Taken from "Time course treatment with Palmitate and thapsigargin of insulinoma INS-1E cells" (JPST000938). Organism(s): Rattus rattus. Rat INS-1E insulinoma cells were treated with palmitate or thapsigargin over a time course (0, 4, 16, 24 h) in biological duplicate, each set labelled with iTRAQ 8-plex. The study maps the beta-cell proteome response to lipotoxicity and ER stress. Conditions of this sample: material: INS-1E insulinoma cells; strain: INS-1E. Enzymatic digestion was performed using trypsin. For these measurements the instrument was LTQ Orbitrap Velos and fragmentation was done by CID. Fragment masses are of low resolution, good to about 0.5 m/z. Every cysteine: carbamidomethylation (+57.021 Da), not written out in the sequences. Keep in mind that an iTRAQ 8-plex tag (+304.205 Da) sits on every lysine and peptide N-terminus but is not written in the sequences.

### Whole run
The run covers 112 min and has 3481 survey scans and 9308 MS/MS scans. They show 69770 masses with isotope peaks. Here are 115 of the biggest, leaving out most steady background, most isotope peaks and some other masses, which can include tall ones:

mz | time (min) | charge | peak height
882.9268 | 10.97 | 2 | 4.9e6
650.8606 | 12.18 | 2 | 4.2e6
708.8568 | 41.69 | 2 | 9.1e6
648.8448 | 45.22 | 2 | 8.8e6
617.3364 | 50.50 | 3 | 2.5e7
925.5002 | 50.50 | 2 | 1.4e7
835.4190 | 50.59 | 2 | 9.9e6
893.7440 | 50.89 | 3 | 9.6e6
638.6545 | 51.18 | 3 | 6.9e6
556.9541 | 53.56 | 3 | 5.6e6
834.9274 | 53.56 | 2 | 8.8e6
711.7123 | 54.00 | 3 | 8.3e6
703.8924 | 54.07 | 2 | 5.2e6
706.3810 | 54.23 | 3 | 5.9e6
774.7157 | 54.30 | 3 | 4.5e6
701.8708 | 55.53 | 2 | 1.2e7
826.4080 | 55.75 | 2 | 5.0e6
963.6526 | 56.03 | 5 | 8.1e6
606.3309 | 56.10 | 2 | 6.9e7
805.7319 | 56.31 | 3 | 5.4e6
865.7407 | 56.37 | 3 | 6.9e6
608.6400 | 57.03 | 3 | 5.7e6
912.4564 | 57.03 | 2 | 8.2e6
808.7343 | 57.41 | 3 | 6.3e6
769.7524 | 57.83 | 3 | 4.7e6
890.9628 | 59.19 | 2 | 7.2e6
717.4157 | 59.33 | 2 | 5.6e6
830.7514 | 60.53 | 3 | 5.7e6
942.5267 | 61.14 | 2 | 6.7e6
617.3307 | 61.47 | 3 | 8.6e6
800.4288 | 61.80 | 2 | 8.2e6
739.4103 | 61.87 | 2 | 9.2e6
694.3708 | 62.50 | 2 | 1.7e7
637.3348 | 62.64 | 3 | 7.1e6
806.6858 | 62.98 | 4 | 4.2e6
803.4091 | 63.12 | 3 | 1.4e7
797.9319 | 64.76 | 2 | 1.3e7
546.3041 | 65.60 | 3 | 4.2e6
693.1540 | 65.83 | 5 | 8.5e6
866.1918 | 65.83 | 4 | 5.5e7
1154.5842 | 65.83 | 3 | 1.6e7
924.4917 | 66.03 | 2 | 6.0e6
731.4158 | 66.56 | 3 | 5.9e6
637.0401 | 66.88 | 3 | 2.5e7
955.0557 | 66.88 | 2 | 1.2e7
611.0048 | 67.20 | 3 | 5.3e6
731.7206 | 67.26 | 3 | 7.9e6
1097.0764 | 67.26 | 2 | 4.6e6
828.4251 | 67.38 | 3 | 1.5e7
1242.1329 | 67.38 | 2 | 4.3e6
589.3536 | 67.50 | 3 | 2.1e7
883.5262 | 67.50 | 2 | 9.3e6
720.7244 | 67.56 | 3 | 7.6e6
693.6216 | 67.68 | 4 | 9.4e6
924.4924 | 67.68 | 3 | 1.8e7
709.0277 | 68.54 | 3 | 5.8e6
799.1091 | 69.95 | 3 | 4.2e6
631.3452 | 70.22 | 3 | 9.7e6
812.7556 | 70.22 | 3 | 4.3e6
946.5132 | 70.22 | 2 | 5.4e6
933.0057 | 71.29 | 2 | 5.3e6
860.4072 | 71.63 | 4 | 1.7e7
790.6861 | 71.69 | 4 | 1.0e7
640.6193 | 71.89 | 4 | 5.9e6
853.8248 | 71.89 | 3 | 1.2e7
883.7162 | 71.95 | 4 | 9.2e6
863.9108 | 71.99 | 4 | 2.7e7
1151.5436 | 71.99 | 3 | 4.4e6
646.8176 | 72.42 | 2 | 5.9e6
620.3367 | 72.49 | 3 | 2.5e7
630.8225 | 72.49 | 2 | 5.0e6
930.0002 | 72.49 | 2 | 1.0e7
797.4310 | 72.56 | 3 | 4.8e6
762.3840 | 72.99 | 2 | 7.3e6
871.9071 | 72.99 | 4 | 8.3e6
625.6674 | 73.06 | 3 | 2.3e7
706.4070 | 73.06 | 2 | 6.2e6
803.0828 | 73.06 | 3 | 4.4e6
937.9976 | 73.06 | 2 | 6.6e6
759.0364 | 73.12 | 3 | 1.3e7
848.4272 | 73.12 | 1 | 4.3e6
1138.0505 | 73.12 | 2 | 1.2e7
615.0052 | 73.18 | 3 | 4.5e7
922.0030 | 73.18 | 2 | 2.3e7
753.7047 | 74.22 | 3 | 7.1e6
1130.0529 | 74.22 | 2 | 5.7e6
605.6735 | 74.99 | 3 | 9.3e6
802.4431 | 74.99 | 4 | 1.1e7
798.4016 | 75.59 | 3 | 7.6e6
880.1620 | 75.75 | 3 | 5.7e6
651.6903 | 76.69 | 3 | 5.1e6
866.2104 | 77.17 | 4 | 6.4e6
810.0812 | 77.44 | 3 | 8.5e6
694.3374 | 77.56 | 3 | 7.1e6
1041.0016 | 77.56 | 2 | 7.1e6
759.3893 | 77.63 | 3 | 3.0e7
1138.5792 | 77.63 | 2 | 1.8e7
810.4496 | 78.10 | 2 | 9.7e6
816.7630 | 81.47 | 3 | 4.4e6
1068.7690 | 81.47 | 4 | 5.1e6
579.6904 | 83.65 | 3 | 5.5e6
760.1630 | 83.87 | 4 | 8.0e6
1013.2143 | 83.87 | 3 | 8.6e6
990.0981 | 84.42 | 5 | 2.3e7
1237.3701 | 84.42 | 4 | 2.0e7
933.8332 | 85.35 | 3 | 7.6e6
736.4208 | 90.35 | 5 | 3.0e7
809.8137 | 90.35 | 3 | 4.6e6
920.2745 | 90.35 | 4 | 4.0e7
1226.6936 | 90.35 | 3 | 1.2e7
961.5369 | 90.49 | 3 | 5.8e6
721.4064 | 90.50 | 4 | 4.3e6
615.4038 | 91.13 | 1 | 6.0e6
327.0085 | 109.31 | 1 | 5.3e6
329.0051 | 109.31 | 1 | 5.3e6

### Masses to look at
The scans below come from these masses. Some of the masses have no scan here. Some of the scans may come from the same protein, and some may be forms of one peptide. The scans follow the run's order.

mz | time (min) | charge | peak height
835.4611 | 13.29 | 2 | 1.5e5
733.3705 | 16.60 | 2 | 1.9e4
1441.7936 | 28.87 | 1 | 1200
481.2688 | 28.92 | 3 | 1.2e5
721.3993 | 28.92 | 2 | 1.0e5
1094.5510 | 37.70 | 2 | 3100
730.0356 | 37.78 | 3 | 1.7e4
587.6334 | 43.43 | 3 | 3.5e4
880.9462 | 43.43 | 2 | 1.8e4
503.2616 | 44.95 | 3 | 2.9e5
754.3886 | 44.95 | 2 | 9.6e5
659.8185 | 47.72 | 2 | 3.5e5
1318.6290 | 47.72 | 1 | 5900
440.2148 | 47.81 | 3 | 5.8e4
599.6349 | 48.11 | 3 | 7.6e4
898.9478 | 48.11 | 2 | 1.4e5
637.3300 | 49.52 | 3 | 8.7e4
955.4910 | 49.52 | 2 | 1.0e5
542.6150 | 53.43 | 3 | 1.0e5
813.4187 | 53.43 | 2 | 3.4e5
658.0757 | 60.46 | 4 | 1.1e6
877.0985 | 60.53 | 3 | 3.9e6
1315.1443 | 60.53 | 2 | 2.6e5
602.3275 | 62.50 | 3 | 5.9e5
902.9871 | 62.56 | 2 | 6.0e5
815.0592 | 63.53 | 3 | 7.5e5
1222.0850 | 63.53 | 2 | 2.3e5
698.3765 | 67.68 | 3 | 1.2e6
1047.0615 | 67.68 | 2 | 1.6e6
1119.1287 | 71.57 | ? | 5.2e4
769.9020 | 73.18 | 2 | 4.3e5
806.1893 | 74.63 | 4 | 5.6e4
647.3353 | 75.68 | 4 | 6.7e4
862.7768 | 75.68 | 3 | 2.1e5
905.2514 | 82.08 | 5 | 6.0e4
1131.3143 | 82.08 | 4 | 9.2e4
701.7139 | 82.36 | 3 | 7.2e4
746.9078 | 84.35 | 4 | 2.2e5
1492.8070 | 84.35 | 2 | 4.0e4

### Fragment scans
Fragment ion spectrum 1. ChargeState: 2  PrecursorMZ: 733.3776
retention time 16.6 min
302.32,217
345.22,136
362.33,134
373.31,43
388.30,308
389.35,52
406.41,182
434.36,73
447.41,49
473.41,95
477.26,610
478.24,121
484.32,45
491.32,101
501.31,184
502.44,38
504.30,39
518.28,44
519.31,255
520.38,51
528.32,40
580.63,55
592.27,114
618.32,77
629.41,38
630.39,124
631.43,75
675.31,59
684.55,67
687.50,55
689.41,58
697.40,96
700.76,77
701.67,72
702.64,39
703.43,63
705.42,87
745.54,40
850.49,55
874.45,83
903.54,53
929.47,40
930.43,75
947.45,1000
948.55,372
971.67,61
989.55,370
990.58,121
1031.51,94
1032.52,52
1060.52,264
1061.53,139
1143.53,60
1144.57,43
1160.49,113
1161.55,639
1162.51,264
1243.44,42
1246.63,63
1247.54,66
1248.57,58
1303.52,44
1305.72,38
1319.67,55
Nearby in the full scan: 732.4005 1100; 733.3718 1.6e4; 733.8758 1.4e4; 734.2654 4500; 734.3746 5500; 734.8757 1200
What each peak is:
ion	m/z
y4	477.26
y5	592.27
y7	850.49
y8	947.45
y9	1060.52
b1	406.41
b2	519.31
b4	745.54
b5	874.45
b6	989.55
y6-H2O	703.43
y8-H2O	929.47
y8-NH3	930.43
b2-H2O	501.31
b6-H2O	971.67
a2	491.32
y4 13C	478.24
b2-H2O 13C	502.44
b2 13C	520.38
y8 13C	948.55
b6 13C	990.58
y9 13C	1061.53
Candidates:
- TLPEEDTSNR 0.99

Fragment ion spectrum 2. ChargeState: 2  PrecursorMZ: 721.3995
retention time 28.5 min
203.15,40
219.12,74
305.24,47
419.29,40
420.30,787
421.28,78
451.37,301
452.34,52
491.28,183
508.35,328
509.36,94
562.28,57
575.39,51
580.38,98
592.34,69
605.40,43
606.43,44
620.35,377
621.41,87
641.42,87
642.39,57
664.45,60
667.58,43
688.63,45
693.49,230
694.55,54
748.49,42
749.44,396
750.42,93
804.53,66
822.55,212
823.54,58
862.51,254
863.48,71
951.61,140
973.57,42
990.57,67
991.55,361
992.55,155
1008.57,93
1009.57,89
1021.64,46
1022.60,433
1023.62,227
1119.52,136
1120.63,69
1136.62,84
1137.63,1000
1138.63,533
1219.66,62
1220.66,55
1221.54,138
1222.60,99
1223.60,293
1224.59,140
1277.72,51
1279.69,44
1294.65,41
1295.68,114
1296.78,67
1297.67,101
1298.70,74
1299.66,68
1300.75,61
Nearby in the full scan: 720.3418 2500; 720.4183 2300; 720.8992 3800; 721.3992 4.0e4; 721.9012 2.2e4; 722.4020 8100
What each peak is:
ion	m/z
y1	451.37
y2	580.38
y3	693.49
y4	822.55
y5	951.61
y6	1022.60
b1	420.30
b2	491.28
b3	620.35
b4	749.44
b5	862.51
b6	991.55
y4-H2O	804.53
b6-H2O	973.57
a3	592.34
b1 13C	421.28
y1 13C	452.34
b3 13C	621.41
y3 13C	694.55
b4 13C	750.42
y4 13C	823.54
b5 13C	863.48
b6 13C	992.55
y6 13C	1023.62
Candidates:
- DAEELEK 0.99

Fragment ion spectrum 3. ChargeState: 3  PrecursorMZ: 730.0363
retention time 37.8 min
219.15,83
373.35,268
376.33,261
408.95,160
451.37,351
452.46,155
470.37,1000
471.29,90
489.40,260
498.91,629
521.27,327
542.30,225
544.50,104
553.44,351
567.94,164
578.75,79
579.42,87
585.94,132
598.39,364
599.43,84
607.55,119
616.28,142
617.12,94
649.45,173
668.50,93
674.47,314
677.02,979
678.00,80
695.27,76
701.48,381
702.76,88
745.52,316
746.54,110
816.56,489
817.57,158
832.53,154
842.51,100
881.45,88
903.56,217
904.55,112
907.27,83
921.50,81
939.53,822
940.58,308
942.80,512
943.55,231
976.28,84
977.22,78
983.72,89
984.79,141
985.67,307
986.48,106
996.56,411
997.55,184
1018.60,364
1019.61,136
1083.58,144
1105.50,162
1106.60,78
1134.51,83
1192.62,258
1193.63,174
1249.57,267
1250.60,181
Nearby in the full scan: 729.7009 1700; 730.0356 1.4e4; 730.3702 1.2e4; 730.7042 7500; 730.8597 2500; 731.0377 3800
What each peak is:
ion	m/z
y1	451.37
y2	598.39
y4	842.51
y5	939.53
y5++	470.37
y6	996.56
y6++	498.91
y7	1083.58
y7++	542.30
y8++	585.94
y15++	907.27
b1	376.33
b2	489.40
b4	674.47
b5	745.52
b6	816.56
b6++	408.95
b7	903.56
b8	1018.60
b9	1105.50
b9++	553.44
b10	1192.62
b11	1249.57
y5-H2O	921.50
b9-H2O++	544.50
y2 13C	599.43
b5 13C	746.54
b6 13C	817.57
b7 13C	904.55
y5 13C	940.58
y6 13C	997.55
b8 13C	1019.61
b9 13C	1106.60
b10 13C	1193.63
b11 13C	1250.60
Candidates:
- ALGQAASDSSGPEDM(ox)K 0.99

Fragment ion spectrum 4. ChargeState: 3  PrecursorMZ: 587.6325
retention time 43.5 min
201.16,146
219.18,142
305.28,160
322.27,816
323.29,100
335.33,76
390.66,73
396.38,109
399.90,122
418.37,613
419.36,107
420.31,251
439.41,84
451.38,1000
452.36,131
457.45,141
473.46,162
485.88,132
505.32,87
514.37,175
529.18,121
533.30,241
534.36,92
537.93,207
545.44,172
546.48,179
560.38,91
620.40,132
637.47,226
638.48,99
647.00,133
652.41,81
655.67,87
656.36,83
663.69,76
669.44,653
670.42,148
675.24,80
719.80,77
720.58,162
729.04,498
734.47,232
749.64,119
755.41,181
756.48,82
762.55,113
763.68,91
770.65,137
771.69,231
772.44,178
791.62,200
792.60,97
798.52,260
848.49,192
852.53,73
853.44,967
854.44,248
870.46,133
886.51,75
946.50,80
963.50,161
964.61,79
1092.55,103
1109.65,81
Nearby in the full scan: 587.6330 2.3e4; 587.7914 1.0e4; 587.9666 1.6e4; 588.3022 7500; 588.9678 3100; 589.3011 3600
What each peak is:
ion	m/z
y1	451.38
y2	669.44
y2++	335.33
y3	798.52
y3++	399.90
y4++	457.45
y5++	485.88
y6++	514.37
b1	418.37
b2	533.30
b3	620.40
b4	734.47
b5	791.62
b5++	396.38
b6	848.49
b7	963.50
b8	1092.55
y2-NH3	652.41
b7-NH3	946.50
b7-H2O++	473.46
b8-H2O++	537.93
b9-H2O++	647.00
a2 or y6-H2O++	505.32
b1 13C	419.36
y1 13C	452.36
b2 13C	534.36
y2 13C	670.42
b5 13C	792.60
b7 13C	964.61
Candidates:
- IDSNGGDEW(diox)K 0.90

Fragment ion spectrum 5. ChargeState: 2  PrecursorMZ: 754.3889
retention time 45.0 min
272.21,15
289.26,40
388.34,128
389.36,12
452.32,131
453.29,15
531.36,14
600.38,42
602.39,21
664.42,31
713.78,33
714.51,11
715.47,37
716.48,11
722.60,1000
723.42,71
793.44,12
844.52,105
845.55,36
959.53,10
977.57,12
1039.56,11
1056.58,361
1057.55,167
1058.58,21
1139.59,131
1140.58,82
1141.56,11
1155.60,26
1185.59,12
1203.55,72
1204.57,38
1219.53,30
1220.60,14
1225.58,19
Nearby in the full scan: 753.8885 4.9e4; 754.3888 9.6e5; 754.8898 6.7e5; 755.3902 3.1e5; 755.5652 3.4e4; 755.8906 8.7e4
What each peak is:
ion	m/z
y2	289.26
y5	602.39
y6	715.47
y7	844.52
y9	1056.58
b1	452.32
b3	664.42
b4	793.44
b6	977.57
b8	1219.53
b1 13C	453.29
y6 13C	716.48
y7 13C	845.55
y9 13C	1057.55
b8 13C	1220.60
Candidates:
- M(ox)PDELALENR 0.99

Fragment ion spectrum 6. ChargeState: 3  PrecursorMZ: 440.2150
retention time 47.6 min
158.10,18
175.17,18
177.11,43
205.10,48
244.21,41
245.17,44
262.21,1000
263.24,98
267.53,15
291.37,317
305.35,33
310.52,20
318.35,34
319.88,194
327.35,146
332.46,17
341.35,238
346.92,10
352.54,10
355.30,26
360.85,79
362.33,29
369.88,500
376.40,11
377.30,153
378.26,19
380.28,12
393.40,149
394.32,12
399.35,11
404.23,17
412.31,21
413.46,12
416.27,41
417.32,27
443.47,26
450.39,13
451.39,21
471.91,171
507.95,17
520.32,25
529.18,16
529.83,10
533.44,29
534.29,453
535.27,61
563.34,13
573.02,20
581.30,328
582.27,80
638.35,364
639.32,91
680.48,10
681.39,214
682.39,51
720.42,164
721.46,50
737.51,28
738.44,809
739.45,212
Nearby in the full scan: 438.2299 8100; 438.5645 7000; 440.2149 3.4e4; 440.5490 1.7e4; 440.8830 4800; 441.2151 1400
What each peak is:
ion	m/z
y2	262.21
y3	377.30
y5	581.30
y5++	291.37
y6	638.35
y6++	319.88
y7++	393.40
b1	362.33
b3	534.29
b4	681.39
b4++	341.35
b5	738.44
b5++	369.88
b6++	443.47
b7++	471.91
b9++	573.02
y2-H2O	244.21
y2-NH3	245.17
y4-H2O	416.27
b5-H2O	720.42
b5-H2O++	360.85
b8-H2O++	520.32
y3 13C	378.26
b3 13C	535.27
y5 13C	582.27
y6 13C	639.32
b4 13C	682.39
b5-H2O 13C	721.46
b5 13C	739.45
Candidates:
- GGN(deam)FGFGDSR 0.95

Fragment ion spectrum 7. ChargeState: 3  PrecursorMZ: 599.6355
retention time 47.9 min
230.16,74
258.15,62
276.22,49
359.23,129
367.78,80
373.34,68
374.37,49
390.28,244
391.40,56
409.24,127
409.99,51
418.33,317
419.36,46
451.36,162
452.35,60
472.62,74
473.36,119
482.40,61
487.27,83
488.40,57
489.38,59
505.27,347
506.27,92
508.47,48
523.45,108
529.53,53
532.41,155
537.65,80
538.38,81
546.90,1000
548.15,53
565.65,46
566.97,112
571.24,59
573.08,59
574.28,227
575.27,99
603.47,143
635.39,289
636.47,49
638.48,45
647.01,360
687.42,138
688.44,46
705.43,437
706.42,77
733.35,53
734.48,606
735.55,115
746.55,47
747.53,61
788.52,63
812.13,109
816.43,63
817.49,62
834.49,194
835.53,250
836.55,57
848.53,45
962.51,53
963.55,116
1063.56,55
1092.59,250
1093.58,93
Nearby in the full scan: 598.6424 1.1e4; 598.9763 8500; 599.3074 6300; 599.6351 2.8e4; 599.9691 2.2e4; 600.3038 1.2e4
What each peak is:
ion	m/z
y2	276.22
y3	390.28
y4	505.27
y6	705.43
y7	834.49
y8	962.51
y9	1063.56
y9++	532.41
b3	635.39
b4	734.48
b5	835.53
b6	963.55
b7	1092.59
b7++	546.90
b8++	603.47
b9++	647.01
b12++	812.13
y2-H2O	258.15
y3-NH3	373.34
y4-H2O	487.27
y5-H2O	574.28
y6-H2O	687.42
y7-H2O	816.43
y9-H2O++	523.45
b2-NH3	489.38
y3 13C	391.40
b3 13C	636.47
b4 13C	735.55
b5 13C	836.55
b7 13C	1093.58
Candidates:
- SNEVTQEISDNTR 0.99

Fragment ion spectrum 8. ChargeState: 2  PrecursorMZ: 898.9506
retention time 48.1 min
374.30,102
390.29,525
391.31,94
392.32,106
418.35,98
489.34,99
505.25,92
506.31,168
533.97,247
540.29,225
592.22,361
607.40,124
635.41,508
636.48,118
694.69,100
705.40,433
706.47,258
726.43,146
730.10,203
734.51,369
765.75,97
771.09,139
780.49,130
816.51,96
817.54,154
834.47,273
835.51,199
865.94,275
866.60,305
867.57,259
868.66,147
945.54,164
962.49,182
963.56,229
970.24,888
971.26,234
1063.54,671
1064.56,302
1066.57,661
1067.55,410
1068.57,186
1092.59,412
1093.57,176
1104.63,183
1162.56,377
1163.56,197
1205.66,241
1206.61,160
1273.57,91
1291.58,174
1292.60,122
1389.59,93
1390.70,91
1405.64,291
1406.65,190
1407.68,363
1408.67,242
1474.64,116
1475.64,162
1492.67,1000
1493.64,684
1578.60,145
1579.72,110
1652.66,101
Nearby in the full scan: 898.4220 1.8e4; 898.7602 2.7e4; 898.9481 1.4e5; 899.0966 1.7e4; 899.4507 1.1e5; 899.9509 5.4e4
Same neutral mass as scan 7, at another charge and at about the same time. Recurring here: that scan's b6, b7, y3, y4, y6, y7, y8 and y9.
What each peak is:
ion	m/z
y3	390.29
y4	505.25
y5	592.22
y6	705.40
y7	834.47
y8	962.49
y9	1063.54
y10	1162.56
y11	1291.58
y12	1405.64
b1	392.32
b2	506.31
b3	635.41
b4	734.51
b5	835.51
b6	963.56
b7	1092.59
b8	1205.66
b10	1407.68
b2-NH3	489.34
b5-H2O	817.54
b6-H2O	945.54
a3	607.40
y3 13C	391.31
b3 13C	636.48
y9 13C	1064.56
b7 13C	1093.57
y10 13C	1163.56
b8 13C	1206.61
y11 13C	1292.60
y12 13C	1406.65
b10 13C	1408.67
Candidates:
- SNEVTQEISDNTR 0.99

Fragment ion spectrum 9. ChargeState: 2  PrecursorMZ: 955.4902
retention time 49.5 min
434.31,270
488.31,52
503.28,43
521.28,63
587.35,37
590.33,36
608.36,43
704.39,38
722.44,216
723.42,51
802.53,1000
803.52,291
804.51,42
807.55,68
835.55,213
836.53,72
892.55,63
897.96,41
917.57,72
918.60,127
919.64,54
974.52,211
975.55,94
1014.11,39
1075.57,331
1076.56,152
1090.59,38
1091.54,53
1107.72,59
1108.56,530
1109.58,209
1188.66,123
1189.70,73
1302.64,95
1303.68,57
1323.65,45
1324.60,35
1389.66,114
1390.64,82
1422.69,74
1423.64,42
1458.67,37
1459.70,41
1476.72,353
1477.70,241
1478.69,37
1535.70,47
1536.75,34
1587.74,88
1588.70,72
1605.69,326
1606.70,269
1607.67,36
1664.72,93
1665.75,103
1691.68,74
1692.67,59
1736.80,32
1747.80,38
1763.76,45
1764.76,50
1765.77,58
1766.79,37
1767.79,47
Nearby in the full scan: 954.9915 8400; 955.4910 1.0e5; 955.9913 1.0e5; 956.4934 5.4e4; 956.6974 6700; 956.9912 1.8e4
What each peak is:
ion	m/z
y4	488.31
y5	587.35
y7	802.53
y8	917.57
y9	974.52
y10	1075.57
y11	1188.66
y12	1302.64
y13	1389.66
y14	1476.72
b1	434.31
b2	521.28
b3	608.36
b4	722.44
b5	835.55
b8	1108.56
b10	1323.65
b11	1422.69
b12	1535.70
b13	1664.72
y14-H2O	1458.67
y14-NH3	1459.70
b2-H2O	503.28
b3-H2O	590.33
b4-H2O	704.39
b6-H2O	918.60
b8-H2O	1090.59
b8-NH3	1091.54
a5	807.55
b4 13C	723.42
y7 13C	803.52
b5 13C	836.53
y10 13C	1076.56
b8 13C	1109.58
y11 13C	1189.70
y12 13C	1303.68
b10 13C	1324.60
y13 13C	1390.64
b11 13C	1423.64
y14 13C	1477.70
b12 13C	1536.75
b13 13C	1665.75
Candidates:
- ESSNLTGDSQVLEAR 0.99

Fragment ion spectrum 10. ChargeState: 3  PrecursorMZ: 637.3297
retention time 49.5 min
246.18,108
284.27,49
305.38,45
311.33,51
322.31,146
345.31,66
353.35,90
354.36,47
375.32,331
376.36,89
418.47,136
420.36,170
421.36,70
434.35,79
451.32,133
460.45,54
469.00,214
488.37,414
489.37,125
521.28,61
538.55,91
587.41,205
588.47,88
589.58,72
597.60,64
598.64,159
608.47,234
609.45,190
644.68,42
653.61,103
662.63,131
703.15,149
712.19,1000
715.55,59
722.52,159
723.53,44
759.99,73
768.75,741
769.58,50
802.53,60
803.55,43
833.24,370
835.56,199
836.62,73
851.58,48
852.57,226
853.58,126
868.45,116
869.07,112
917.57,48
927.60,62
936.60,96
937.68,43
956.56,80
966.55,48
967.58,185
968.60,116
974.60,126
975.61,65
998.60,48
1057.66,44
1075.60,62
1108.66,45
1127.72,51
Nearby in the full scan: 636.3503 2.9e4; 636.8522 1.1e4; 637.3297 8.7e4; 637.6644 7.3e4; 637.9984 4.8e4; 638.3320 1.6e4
Same neutral mass as scan 9, in a different charge state and at about the same time. The peaks in common include that scan's b5, b8, y4, y5, y7, y8, y9 and y10.
What each peak is:
ion	m/z
y2	246.18
y3	375.32
y4	488.37
y5	587.41
y6	715.55
y7	802.53
y8	917.57
y9	974.60
y10	1075.60
y10++	538.55
b1	434.35
b2	521.28
b3	608.47
b4	722.52
b5	835.56
b5++	418.47
b6	936.60
b6++	469.00
b8	1108.66
b9++	598.64
b10++	662.63
b11++	712.19
b12++	768.75
b13++	833.24
b14++	868.45
y9-H2O	956.56
y10-H2O	1057.66
b10-H2O++	653.61
b11-H2O++	703.15
y3 13C	376.36
y4 13C	489.37
y5 13C	588.47
b4 13C	723.53
b5 13C	836.62
b6 13C	937.68
Candidates:
- ESSNLTGDSQVLEAR 0.99

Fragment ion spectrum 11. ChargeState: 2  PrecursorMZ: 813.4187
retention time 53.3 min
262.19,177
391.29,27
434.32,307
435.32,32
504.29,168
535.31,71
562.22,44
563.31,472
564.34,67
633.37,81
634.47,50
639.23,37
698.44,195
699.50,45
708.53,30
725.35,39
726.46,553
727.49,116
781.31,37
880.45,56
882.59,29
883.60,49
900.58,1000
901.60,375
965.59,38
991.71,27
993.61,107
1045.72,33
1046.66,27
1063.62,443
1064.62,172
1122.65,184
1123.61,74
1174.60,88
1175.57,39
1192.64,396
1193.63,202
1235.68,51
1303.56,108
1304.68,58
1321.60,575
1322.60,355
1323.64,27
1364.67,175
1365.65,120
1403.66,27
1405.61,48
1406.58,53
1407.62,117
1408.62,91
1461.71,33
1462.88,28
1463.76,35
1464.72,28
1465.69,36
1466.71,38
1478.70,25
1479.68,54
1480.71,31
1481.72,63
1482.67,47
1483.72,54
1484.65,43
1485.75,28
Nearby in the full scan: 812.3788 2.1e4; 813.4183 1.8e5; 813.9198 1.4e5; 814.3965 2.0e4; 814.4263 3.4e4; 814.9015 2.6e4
What each peak is:
ion	m/z
y2	262.19
y3	391.29
y4	504.29
y5	633.37
y8	900.58
y9	1063.62
y10	1192.64
b1	434.32
b2	563.31
b3	726.46
b5	880.45
b6	993.61
b7	1122.65
b8	1235.68
b9	1364.67
y8-H2O	882.59
y8-NH3	883.60
y9-H2O	1045.72
y10-H2O	1174.60
b3-H2O	708.53
a2	535.31
a3	698.44
a6	965.59
b1 13C	435.32
b2 13C	564.34
b3 13C	727.49
y8 13C	901.60
y9 13C	1064.62
b7 13C	1123.61
y10 13C	1193.63
b9 13C	1365.65
Candidates:
- EEYPGIEIESR 0.99

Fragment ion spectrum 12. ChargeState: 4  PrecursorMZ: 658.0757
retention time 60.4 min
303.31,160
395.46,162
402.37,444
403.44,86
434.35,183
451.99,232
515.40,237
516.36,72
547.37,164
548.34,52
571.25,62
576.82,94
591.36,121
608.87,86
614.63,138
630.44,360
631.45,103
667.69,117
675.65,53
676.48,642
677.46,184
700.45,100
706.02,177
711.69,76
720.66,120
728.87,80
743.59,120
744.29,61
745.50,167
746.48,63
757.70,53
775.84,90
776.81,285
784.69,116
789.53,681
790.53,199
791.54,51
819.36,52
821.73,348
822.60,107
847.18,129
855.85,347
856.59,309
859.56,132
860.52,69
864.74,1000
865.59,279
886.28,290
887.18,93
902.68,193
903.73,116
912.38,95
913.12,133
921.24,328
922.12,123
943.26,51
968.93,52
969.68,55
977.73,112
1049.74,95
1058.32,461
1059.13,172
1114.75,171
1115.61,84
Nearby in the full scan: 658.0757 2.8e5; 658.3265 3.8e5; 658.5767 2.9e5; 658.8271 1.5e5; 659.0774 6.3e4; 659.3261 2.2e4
What each peak is:
ion	m/z
y2	303.31
y3	402.37
y4	515.40
y5	630.44
y6	745.50
y7	859.56
y12++	720.66
y13++	784.69
y14++	864.74
y15++	921.24
y15+++	614.63
y16++	977.73
b1	434.35
b2	547.37
b3	676.48
b4	789.53
b5	902.68
b9++	728.87
b10++	757.70
b11++	821.73
b12++	886.28
b13++	943.26
b15++	1058.32
b16++	1114.75
y3 13C	403.44
y4 13C	516.36
b2 13C	548.34
y5 13C	631.45
b3 13C	677.46
y6 13C	746.48
b4 13C	790.53
y7 13C	860.52
b5 13C	903.73
Candidates:
- EIELLCQEHGQENDDLVQR 0.99

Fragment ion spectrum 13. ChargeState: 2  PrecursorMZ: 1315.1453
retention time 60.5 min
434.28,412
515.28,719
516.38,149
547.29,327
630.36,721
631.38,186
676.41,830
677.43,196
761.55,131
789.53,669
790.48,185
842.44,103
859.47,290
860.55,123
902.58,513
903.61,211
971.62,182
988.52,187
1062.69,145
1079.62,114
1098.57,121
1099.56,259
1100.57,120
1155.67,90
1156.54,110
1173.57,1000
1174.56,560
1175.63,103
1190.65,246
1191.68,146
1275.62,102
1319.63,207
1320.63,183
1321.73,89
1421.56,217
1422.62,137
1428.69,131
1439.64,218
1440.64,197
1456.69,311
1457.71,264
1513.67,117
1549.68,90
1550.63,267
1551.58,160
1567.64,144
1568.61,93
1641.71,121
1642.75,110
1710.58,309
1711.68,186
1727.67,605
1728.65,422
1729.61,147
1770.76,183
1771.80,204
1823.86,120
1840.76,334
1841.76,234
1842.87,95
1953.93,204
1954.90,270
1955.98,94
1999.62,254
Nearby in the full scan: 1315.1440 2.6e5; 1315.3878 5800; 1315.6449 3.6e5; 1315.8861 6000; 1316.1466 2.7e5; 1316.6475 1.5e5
The same neutral mass as scan 12, at another charge and at about the same time. Shared peaks include that scan's b1, b2, b3, b4, b5, y4, y5 and y7.
What each peak is:
ion	m/z
y4	515.28
y5	630.36
y7	859.47
y8	988.52
y10	1173.57
y12	1439.64
y13	1567.64
y14	1727.67
y15	1840.76
y16	1953.93
b1	434.28
b2	547.29
b3	676.41
b4	789.53
b5	902.58
b6	1062.69
b7	1190.65
b8	1319.63
b9	1456.69
b10	1513.67
b11	1641.71
b12	1770.76
y7-NH3	842.44
y9-NH3	1099.56
y10-NH3	1156.54
y12-H2O	1421.56
y13-H2O	1549.68
y13-NH3	1550.63
y15-NH3	1823.86
a4	761.55
y9-H2O or y18++	1098.57
y4 13C	516.38
y5 13C	631.38
b3 13C	677.43
b4 13C	790.48
y7 13C	860.55
b5 13C	903.61
y9-NH3 13C	1100.57
y10 13C	1174.56
b7 13C	1191.68
b8 13C	1320.63
y12 13C	1440.64
b9 13C	1457.71
y13-NH3 13C	1551.58
y13 13C	1568.61
b11 13C	1642.75
y14 13C	1728.65
b12 13C	1771.80
y15 13C	1841.76
y16 13C	1954.90
Candidates:
- EIELLCQEHGQENDDLVQR 0.99

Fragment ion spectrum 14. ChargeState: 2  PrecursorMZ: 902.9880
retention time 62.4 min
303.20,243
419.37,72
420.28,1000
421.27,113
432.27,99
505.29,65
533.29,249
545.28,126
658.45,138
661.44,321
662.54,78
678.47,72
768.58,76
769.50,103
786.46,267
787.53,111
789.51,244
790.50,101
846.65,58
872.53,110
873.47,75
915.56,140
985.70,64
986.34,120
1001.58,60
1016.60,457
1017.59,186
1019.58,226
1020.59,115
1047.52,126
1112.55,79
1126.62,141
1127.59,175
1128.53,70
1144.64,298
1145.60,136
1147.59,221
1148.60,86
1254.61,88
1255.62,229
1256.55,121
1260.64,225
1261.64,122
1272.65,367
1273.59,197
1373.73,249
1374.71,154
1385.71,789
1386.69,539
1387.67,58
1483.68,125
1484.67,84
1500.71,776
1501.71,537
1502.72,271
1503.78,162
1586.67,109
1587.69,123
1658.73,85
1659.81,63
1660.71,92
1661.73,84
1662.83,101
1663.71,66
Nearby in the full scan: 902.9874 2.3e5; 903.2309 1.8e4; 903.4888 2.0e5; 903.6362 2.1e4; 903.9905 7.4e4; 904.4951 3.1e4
What each peak is:
ion	m/z
y2	303.20
y3	432.27
y4	545.28
y5	658.45
y6	786.46
y7	915.56
y8	1016.60
y9	1144.64
y10	1272.65
y11	1385.71
b1	420.28
b2	533.29
b3	661.44
b4	789.51
b6	1019.58
b7	1147.59
b8	1260.64
b9	1373.73
y6-H2O	768.58
y6-NH3	769.50
y9-H2O	1126.62
y9-NH3	1127.59
y10-H2O	1254.61
y10-NH3	1255.62
b5-H2O	872.53
b6-H2O	1001.58
a2	505.29
b1 13C	421.27
b3 13C	662.54
y6 13C	787.53
b4 13C	790.50
y8 13C	1017.59
b6 13C	1020.59
y9-NH3 13C	1128.53
y9 13C	1145.60
b7 13C	1148.60
y10-NH3 13C	1256.55
b8 13C	1261.64
y10 13C	1273.59
b9 13C	1374.71
y11 13C	1386.69
Candidates:
- DIQQTEQLIEQR 0.99

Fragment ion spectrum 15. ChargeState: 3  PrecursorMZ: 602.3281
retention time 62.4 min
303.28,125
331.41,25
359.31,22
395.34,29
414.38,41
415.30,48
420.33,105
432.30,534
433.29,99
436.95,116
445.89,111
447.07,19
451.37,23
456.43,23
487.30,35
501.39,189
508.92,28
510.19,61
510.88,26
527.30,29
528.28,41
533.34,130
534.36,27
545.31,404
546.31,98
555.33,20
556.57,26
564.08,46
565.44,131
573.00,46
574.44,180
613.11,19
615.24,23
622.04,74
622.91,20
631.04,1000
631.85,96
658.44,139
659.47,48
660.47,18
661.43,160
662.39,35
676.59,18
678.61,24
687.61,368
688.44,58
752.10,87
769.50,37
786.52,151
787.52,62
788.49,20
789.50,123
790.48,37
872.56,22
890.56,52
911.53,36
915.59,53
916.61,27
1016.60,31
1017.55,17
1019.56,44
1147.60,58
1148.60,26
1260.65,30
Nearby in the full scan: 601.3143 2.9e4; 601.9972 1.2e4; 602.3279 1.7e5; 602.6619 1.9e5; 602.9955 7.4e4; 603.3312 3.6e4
The same neutral mass as scan 14, in a different charge state and at about the same time. The peaks in common include scan 14's b8, y2, y3, y4, y5, y6, y7 and y8.
What each peak is:
ion	m/z
y2	303.28
y3	432.30
y4	545.31
y5	658.44
y6	786.52
y7	915.59
y8	1016.60
y8++	508.92
y9++	573.00
b1	420.33
b2	533.34
b3	661.43
b4	789.50
b5	890.56
b5++	445.89
b6	1019.56
b7	1147.60
b7++	574.44
b8	1260.65
b8++	631.04
b9++	687.61
b10++	752.10
y3-NH3	415.30
y4-H2O	527.30
y6-NH3	769.50
b5-H2O	872.56
b6-H2O++	501.39
b7-H2O++	565.44
b8-H2O++	622.04
y3 13C	433.29
b2 13C	534.36
y4 13C	546.31
y5 13C	659.47
b3 13C	662.39
y6 13C	787.52
b4 13C	790.48
y7 13C	916.61
y8 13C	1017.55
b7 13C	1148.60
Candidates:
- DIQQTEQLIEQR 0.99

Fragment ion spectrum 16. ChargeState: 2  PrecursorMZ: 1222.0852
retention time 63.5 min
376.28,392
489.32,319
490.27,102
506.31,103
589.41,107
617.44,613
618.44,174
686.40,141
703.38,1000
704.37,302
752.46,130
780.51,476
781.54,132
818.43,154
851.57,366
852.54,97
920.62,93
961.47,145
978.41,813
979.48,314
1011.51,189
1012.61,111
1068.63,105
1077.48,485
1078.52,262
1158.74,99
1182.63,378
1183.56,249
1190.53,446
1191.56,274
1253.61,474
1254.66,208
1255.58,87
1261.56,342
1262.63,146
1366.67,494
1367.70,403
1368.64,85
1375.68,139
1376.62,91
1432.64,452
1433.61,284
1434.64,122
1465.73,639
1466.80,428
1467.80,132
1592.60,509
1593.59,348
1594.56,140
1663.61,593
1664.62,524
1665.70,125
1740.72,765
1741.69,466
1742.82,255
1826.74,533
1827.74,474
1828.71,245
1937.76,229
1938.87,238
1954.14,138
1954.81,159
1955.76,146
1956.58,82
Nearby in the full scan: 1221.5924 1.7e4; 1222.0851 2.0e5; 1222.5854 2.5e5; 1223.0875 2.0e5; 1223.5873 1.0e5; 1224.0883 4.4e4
What each peak is:
ion	m/z
y6	703.38
y7	818.43
y8	978.41
y9	1077.48
y10	1190.53
y11	1261.56
y12	1375.68
y13	1432.64
y14	1592.60
y15	1663.61
y16	1826.74
y17	1954.81
b1	376.28
b2	489.32
b3	617.44
b4	780.51
b5	851.57
b6	1011.51
b7	1068.63
b8	1182.63
b9	1253.61
b10	1366.67
b11	1465.73
b13	1740.72
y17-NH3	1937.76
a3	589.41
a4	752.46
b3 13C	618.44
y6 13C	704.37
b4 13C	781.54
b5 13C	852.54
y8 13C	979.48
b6 13C	1012.61
y9 13C	1078.52
b8 13C	1183.56
y10 13C	1191.56
b9 13C	1254.66
y11 13C	1262.63
b10 13C	1367.70
y12 13C	1376.62
y13 13C	1433.61
b11 13C	1466.80
y14 13C	1593.59
y15 13C	1664.62
b13 13C	1741.69
y16 13C	1827.74
y17-NH3 13C	1938.87
y17 13C	1955.76
Candidates:
- ALQYACGNALVCDNVEDAR 0.99

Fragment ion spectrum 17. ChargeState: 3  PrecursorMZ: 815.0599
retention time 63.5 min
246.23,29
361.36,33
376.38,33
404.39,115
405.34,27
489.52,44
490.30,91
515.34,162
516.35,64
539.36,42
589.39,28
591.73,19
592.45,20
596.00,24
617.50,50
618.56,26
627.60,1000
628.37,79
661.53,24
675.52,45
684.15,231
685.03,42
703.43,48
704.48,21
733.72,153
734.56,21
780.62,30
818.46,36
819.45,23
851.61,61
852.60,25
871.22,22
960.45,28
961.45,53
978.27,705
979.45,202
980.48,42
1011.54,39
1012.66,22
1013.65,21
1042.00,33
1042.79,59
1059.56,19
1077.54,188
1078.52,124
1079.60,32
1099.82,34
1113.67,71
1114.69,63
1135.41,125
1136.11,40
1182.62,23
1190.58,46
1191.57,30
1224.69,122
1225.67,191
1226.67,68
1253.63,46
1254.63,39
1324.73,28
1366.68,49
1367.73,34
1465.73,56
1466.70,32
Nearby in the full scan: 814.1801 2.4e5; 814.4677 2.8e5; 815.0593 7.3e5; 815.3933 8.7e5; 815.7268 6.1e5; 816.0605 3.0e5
Same neutral mass as scan 16, at another charge and at about the same time. Shared peaks include scan 16's b8, b9, b10, b11, y6, y7, y9 and y10.
What each peak is:
ion	m/z
y2	246.23
y3	361.36
y4	490.30
y5	589.39
y6	703.43
y7	818.46
y9	1077.54
y9++	539.36
y10	1190.58
y10++	596.00
b1	376.38
b2	489.52
b3	617.50
b4	780.62
b5	851.61
b6	1011.54
b8	1182.62
b9	1253.63
b9++	627.60
b10	1366.68
b10++	684.15
b11	1465.73
b11++	733.72
b18++	1135.41
y8-H2O	960.45
y8-NH3	961.45
y9-H2O	1059.56
a9	1225.67
b3 13C	618.56
y6 13C	704.48
y7 13C	819.45
b5 13C	852.60
b6 13C	1012.66
y9 13C	1078.52
y10 13C	1191.57
b9 13C	1254.63
b10 13C	1367.73
b11 13C	1466.70
Candidates:
- ALQYACGNALVCDNVEDAR 0.99

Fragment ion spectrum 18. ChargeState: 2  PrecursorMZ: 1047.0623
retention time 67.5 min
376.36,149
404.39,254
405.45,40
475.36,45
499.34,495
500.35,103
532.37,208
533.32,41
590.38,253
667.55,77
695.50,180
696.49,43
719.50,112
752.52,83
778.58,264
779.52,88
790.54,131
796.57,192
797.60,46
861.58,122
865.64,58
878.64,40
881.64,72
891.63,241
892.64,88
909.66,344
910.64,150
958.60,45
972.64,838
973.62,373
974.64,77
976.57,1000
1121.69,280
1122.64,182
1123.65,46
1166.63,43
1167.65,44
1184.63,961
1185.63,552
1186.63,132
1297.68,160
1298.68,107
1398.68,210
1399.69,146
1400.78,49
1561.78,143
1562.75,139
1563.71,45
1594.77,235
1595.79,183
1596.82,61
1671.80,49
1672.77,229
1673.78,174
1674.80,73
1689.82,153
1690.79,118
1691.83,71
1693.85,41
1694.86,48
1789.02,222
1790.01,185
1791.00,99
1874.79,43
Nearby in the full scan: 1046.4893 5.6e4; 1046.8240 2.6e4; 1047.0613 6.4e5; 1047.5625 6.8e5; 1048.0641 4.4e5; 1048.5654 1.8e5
What each peak is:
ion	m/z
y5	499.34
y10	972.64
y12	1184.63
y13	1297.68
y14	1398.68
y15	1561.78
y16	1689.82
b1	404.39
b2	532.37
b3	695.50
b4	796.57
b5	909.66
b7	1121.69
b12	1594.77
b13	1693.85
y12-H2O	1166.63
y12-NH3	1167.65
y16-H2O	1671.80
y16-NH3	1672.77
b4-H2O	778.58
b5-H2O	891.63
a1	376.36
a3	667.55
a5	881.64
b1 13C	405.45
y5 13C	500.35
b2 13C	533.32
b3 13C	696.49
b4 13C	797.60
b5 13C	910.64
y10 13C	973.62
b7 13C	1122.64
y12 13C	1185.63
y13 13C	1298.68
y14 13C	1399.69
y15 13C	1562.75
b12 13C	1595.79
y16-NH3 13C	1673.78
y16 13C	1690.79
b13 13C	1694.86
Candidates:
- VQYTLPDGSTLDVGPAR 0.99

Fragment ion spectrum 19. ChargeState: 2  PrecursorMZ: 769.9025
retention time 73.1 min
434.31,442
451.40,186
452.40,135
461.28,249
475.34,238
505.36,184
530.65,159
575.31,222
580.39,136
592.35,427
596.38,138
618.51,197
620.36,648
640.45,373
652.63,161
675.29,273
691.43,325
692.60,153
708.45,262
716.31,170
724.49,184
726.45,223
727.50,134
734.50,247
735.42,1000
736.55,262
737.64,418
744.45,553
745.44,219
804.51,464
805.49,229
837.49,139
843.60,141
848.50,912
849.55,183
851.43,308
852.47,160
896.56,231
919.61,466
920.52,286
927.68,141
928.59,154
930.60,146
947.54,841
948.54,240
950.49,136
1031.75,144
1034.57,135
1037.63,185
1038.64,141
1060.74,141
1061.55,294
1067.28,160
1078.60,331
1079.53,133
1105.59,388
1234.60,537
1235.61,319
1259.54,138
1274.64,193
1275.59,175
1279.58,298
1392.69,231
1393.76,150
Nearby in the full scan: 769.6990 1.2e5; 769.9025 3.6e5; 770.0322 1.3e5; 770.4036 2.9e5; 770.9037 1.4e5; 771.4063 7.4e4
What each peak is: -
Candidates: none found

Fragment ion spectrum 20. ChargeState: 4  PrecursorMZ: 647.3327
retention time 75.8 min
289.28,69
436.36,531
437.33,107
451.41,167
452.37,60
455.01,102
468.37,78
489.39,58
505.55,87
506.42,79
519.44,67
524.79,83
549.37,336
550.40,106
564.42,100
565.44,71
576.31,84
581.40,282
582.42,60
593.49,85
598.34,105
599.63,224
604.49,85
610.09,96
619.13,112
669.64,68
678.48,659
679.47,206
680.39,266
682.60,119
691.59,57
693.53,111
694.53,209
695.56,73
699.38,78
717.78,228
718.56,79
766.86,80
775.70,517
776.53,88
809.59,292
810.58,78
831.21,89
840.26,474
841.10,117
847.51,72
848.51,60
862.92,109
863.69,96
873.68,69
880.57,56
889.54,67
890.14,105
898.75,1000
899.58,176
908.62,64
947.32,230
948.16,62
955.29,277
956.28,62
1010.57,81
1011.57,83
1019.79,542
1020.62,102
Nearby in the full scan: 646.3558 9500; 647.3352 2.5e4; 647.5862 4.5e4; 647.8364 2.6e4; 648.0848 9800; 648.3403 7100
What each peak is:
ion	m/z
y2	289.28
y3	436.36
y4	549.37
y5	678.48
y8++	489.39
y13++	775.70
y14++	840.26
y16++	947.32
b1	468.37
b2	581.40
b3	694.53
b4	809.59
b5	908.62
b9++	699.38
b12++	862.92
b13++	898.75
b14++	955.29
b15++	1019.79
b15-H2O++	1010.57
y3 13C	437.33
y4 13C	550.40
b2 13C	582.42
y5 13C	679.47
b3 13C	695.56
b4 13C	810.58
Candidates:
- YLIDVEGM(ox)RPDDAIELFNR 0.99

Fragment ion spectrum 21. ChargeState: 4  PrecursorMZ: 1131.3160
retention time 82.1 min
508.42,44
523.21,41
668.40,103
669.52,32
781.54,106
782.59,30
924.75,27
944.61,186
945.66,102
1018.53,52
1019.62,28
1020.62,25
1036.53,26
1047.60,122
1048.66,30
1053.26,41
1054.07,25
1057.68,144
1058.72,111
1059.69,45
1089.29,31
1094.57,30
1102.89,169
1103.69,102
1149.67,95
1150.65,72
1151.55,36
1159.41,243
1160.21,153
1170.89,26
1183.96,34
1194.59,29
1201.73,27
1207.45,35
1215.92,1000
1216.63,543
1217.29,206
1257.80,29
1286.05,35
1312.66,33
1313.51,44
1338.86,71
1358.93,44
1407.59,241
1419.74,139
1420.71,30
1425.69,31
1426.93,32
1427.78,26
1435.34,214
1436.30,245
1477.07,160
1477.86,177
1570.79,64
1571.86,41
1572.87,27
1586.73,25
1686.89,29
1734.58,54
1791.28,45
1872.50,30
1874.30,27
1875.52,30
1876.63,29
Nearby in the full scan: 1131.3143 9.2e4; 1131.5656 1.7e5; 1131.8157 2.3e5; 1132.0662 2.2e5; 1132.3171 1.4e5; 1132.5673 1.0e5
What each peak is:
ion	m/z
y2	508.42
y3	668.40
y4	781.54
y5	944.61
y6	1057.68
y8	1257.80
y9	1358.93
y11	1570.79
y21++	1338.86
b16++	1053.26
b18++	1159.41
b19++	1215.92
b23++	1477.07
b17++ or y26+++	1102.89
y3 13C	669.52
y4 13C	782.59
y5 13C	945.66
y6 13C	1058.72
y11 13C	1571.86
Candidates:
- NM(ox)QEPIALHEM(ox)DTSNGVLLPFYDPDTSIIYLCGK 0.98

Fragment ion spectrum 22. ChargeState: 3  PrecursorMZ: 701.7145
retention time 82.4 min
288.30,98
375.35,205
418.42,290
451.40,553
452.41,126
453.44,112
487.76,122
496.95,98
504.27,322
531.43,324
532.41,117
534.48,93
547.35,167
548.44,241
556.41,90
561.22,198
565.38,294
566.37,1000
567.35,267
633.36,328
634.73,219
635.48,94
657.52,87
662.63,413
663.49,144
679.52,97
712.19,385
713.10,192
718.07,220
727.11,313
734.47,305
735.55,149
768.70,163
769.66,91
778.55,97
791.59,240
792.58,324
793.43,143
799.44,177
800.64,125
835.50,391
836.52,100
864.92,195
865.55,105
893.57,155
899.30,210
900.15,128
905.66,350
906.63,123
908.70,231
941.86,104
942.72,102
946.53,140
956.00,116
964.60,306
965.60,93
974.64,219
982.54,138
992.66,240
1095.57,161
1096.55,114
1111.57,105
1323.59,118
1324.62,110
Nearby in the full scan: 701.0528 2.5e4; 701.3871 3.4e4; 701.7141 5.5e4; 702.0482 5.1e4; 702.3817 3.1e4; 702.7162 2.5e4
What each peak is:
ion	m/z
y2	288.30
y3	375.35
y4	504.27
y5	633.36
y6	734.47
y7	835.50
y8	964.60
y9	1111.57
y9++	556.41
b1	418.42
b2	565.38
b5	792.58
b6	905.66
b7	992.66
b14++	908.70
y8-H2O	946.53
b7-H2O	974.64
b11-H2O++	727.11
b12-H2O++	791.59
y9-H2O++ or b2-H2O	547.35
b5 13C	793.43
y7 13C	836.52
b6 13C	906.63
y8 13C	965.60
Candidates:
- LFIGGLSFETTEESLR 0.99

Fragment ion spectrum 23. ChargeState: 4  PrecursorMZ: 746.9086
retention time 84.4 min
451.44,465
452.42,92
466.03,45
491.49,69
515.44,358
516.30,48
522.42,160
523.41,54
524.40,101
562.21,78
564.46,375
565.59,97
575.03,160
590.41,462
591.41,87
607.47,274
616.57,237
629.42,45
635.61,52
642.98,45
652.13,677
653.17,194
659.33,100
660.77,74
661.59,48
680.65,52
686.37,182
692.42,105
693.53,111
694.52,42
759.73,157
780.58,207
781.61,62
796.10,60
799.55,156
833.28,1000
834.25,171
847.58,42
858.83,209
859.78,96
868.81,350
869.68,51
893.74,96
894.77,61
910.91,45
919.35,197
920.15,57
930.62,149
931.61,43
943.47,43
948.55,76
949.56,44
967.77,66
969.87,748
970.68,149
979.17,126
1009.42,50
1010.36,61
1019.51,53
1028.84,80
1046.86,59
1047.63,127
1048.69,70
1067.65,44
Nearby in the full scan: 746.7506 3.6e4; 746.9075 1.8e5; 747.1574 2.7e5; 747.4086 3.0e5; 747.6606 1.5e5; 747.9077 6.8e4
What each peak is:
ion	m/z
y1	451.44
y2	564.46
y3	693.53
y4	780.58
y5	893.74
y11++	759.73
y12++	833.28
y13++	868.81
y14++	919.35
y15++	969.87
b2	491.49
b3	590.41
b5	847.58
b6	948.55
b7	1047.63
b8++	575.03
b6-H2O	930.62
y1 13C	452.42
y2 13C	565.59
b3 13C	591.41
y3 13C	694.52
y4 13C	781.61
y5 13C	894.77
b6-H2O 13C	931.61
b6 13C	949.56
b7 13C	1048.69
Candidates:
- GEVPCTVTTAFPLDEAVLSELK 0.99

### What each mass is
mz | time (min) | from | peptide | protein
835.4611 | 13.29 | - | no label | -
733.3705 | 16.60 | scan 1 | TLPEEDTSNR | Fbxo6
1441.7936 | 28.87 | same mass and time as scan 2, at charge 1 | DAEELEK | Sptan1
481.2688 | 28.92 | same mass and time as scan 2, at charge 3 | DAEELEK | Sptan1
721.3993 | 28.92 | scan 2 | DAEELEK | Sptan1
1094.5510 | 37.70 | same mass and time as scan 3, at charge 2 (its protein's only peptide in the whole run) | ALGQAASDSSGPEDM(ox)K | Nomo1 (rests on one peptide)
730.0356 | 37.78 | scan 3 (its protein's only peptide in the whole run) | ALGQAASDSSGPEDM(ox)K | Nomo1 (rests on one peptide)
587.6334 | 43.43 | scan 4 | IDSNGGDEW(diox)K | Fbxo6
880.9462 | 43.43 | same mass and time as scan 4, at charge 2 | IDSNGGDEW(diox)K | Fbxo6
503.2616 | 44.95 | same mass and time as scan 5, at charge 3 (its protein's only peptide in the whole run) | M(ox)PDELALENR | Larp4 (rests on one peptide)
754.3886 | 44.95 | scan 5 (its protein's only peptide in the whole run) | M(ox)PDELALENR | Larp4 (rests on one peptide)
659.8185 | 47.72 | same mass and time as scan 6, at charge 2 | GGN(deam)FGFGDSR | Hnrnpa2b1
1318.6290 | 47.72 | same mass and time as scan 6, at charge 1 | GGN(deam)FGFGDSR | Hnrnpa2b1
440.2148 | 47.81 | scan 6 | GGN(deam)FGFGDSR | Hnrnpa2b1
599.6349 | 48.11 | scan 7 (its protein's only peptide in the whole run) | SNEVTQEISDNTR | Map4k3 (rests on one peptide)
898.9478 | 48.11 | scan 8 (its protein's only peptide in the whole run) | SNEVTQEISDNTR | Map4k3 (rests on one peptide)
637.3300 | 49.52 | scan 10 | ESSNLTGDSQVLEAR | Syne1
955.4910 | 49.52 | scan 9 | ESSNLTGDSQVLEAR | Syne1
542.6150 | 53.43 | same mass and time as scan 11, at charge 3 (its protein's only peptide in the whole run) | EEYPGIEIESR | Mien1 (rests on one peptide)
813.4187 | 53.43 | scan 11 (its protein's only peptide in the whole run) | EEYPGIEIESR | Mien1 (rests on one peptide)
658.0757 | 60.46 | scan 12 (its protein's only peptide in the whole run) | EIELLCQEHGQENDDLVQR | Mapre2 (rests on one peptide)
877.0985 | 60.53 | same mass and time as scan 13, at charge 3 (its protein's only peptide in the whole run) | EIELLCQEHGQENDDLVQR | Mapre2 (rests on one peptide)
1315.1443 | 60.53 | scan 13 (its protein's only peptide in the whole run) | EIELLCQEHGQENDDLVQR | Mapre2 (rests on one peptide)
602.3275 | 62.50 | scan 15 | DIQQTEQLIEQR | Syne1
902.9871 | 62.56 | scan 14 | DIQQTEQLIEQR | Syne1
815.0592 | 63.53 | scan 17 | ALQYACGNALVCDNVEDAR | Smc1a
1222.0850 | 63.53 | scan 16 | ALQYACGNALVCDNVEDAR | Smc1a
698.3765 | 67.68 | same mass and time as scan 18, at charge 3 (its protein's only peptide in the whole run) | VQYTLPDGSTLDVGPAR | Actr1b (rests on one peptide)
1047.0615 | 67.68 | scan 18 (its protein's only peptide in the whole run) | VQYTLPDGSTLDVGPAR | Actr1b (rests on one peptide)
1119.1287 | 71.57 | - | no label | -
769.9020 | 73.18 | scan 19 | no label | -
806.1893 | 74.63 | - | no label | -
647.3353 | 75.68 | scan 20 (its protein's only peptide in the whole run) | YLIDVEGM(ox)RPDDAIELFNR | Dusp11 (rests on one peptide)
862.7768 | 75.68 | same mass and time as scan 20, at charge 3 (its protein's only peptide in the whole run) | YLIDVEGM(ox)RPDDAIELFNR | Dusp11 (rests on one peptide)
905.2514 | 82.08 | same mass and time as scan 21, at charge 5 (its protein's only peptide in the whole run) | NM(ox)QEPIALHEM(ox)DTSNGVLLPFYDPDTSIIYLCGK | Coro1c (rests on one peptide)
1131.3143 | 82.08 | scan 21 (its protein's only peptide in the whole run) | NM(ox)QEPIALHEM(ox)DTSNGVLLPFYDPDTSIIYLCGK | Coro1c (rests on one peptide)
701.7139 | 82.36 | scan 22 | LFIGGLSFETTEESLR | Hnrnpa2b1
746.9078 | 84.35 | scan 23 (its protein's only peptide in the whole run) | GEVPCTVTTAFPLDEAVLSELK | Atp5po (rests on one peptide)
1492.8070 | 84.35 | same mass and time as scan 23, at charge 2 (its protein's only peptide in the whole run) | GEVPCTVTTAFPLDEAVLSELK | Atp5po (rests on one peptide)

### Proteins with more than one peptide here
- Scans 1 and 4: 2 peptides of F-box only protein 6 (Fbxo6, Q923V4, Rattus norvegicus). These scans cover residues 94-103 and 261-270 of its 284 residues.
- Scans 6 and 22: 2 peptides of Heterogeneous nuclear ribonucleoproteins A2/B1 (Hnrnpa2b1, A7VJC2, Rattus norvegicus). These scans cover residues 23-38 and 204-213 of its 353 residues.
- Scans 9, 10, 14 and 15: 2 peptides of Spectrin repeat containing nuclear envelope protein 1 (Syne1, A0ABK0LEP2, Rattus norvegicus). These scans cover residues 2419-2433 and 4098-4109 of its 8820 residues.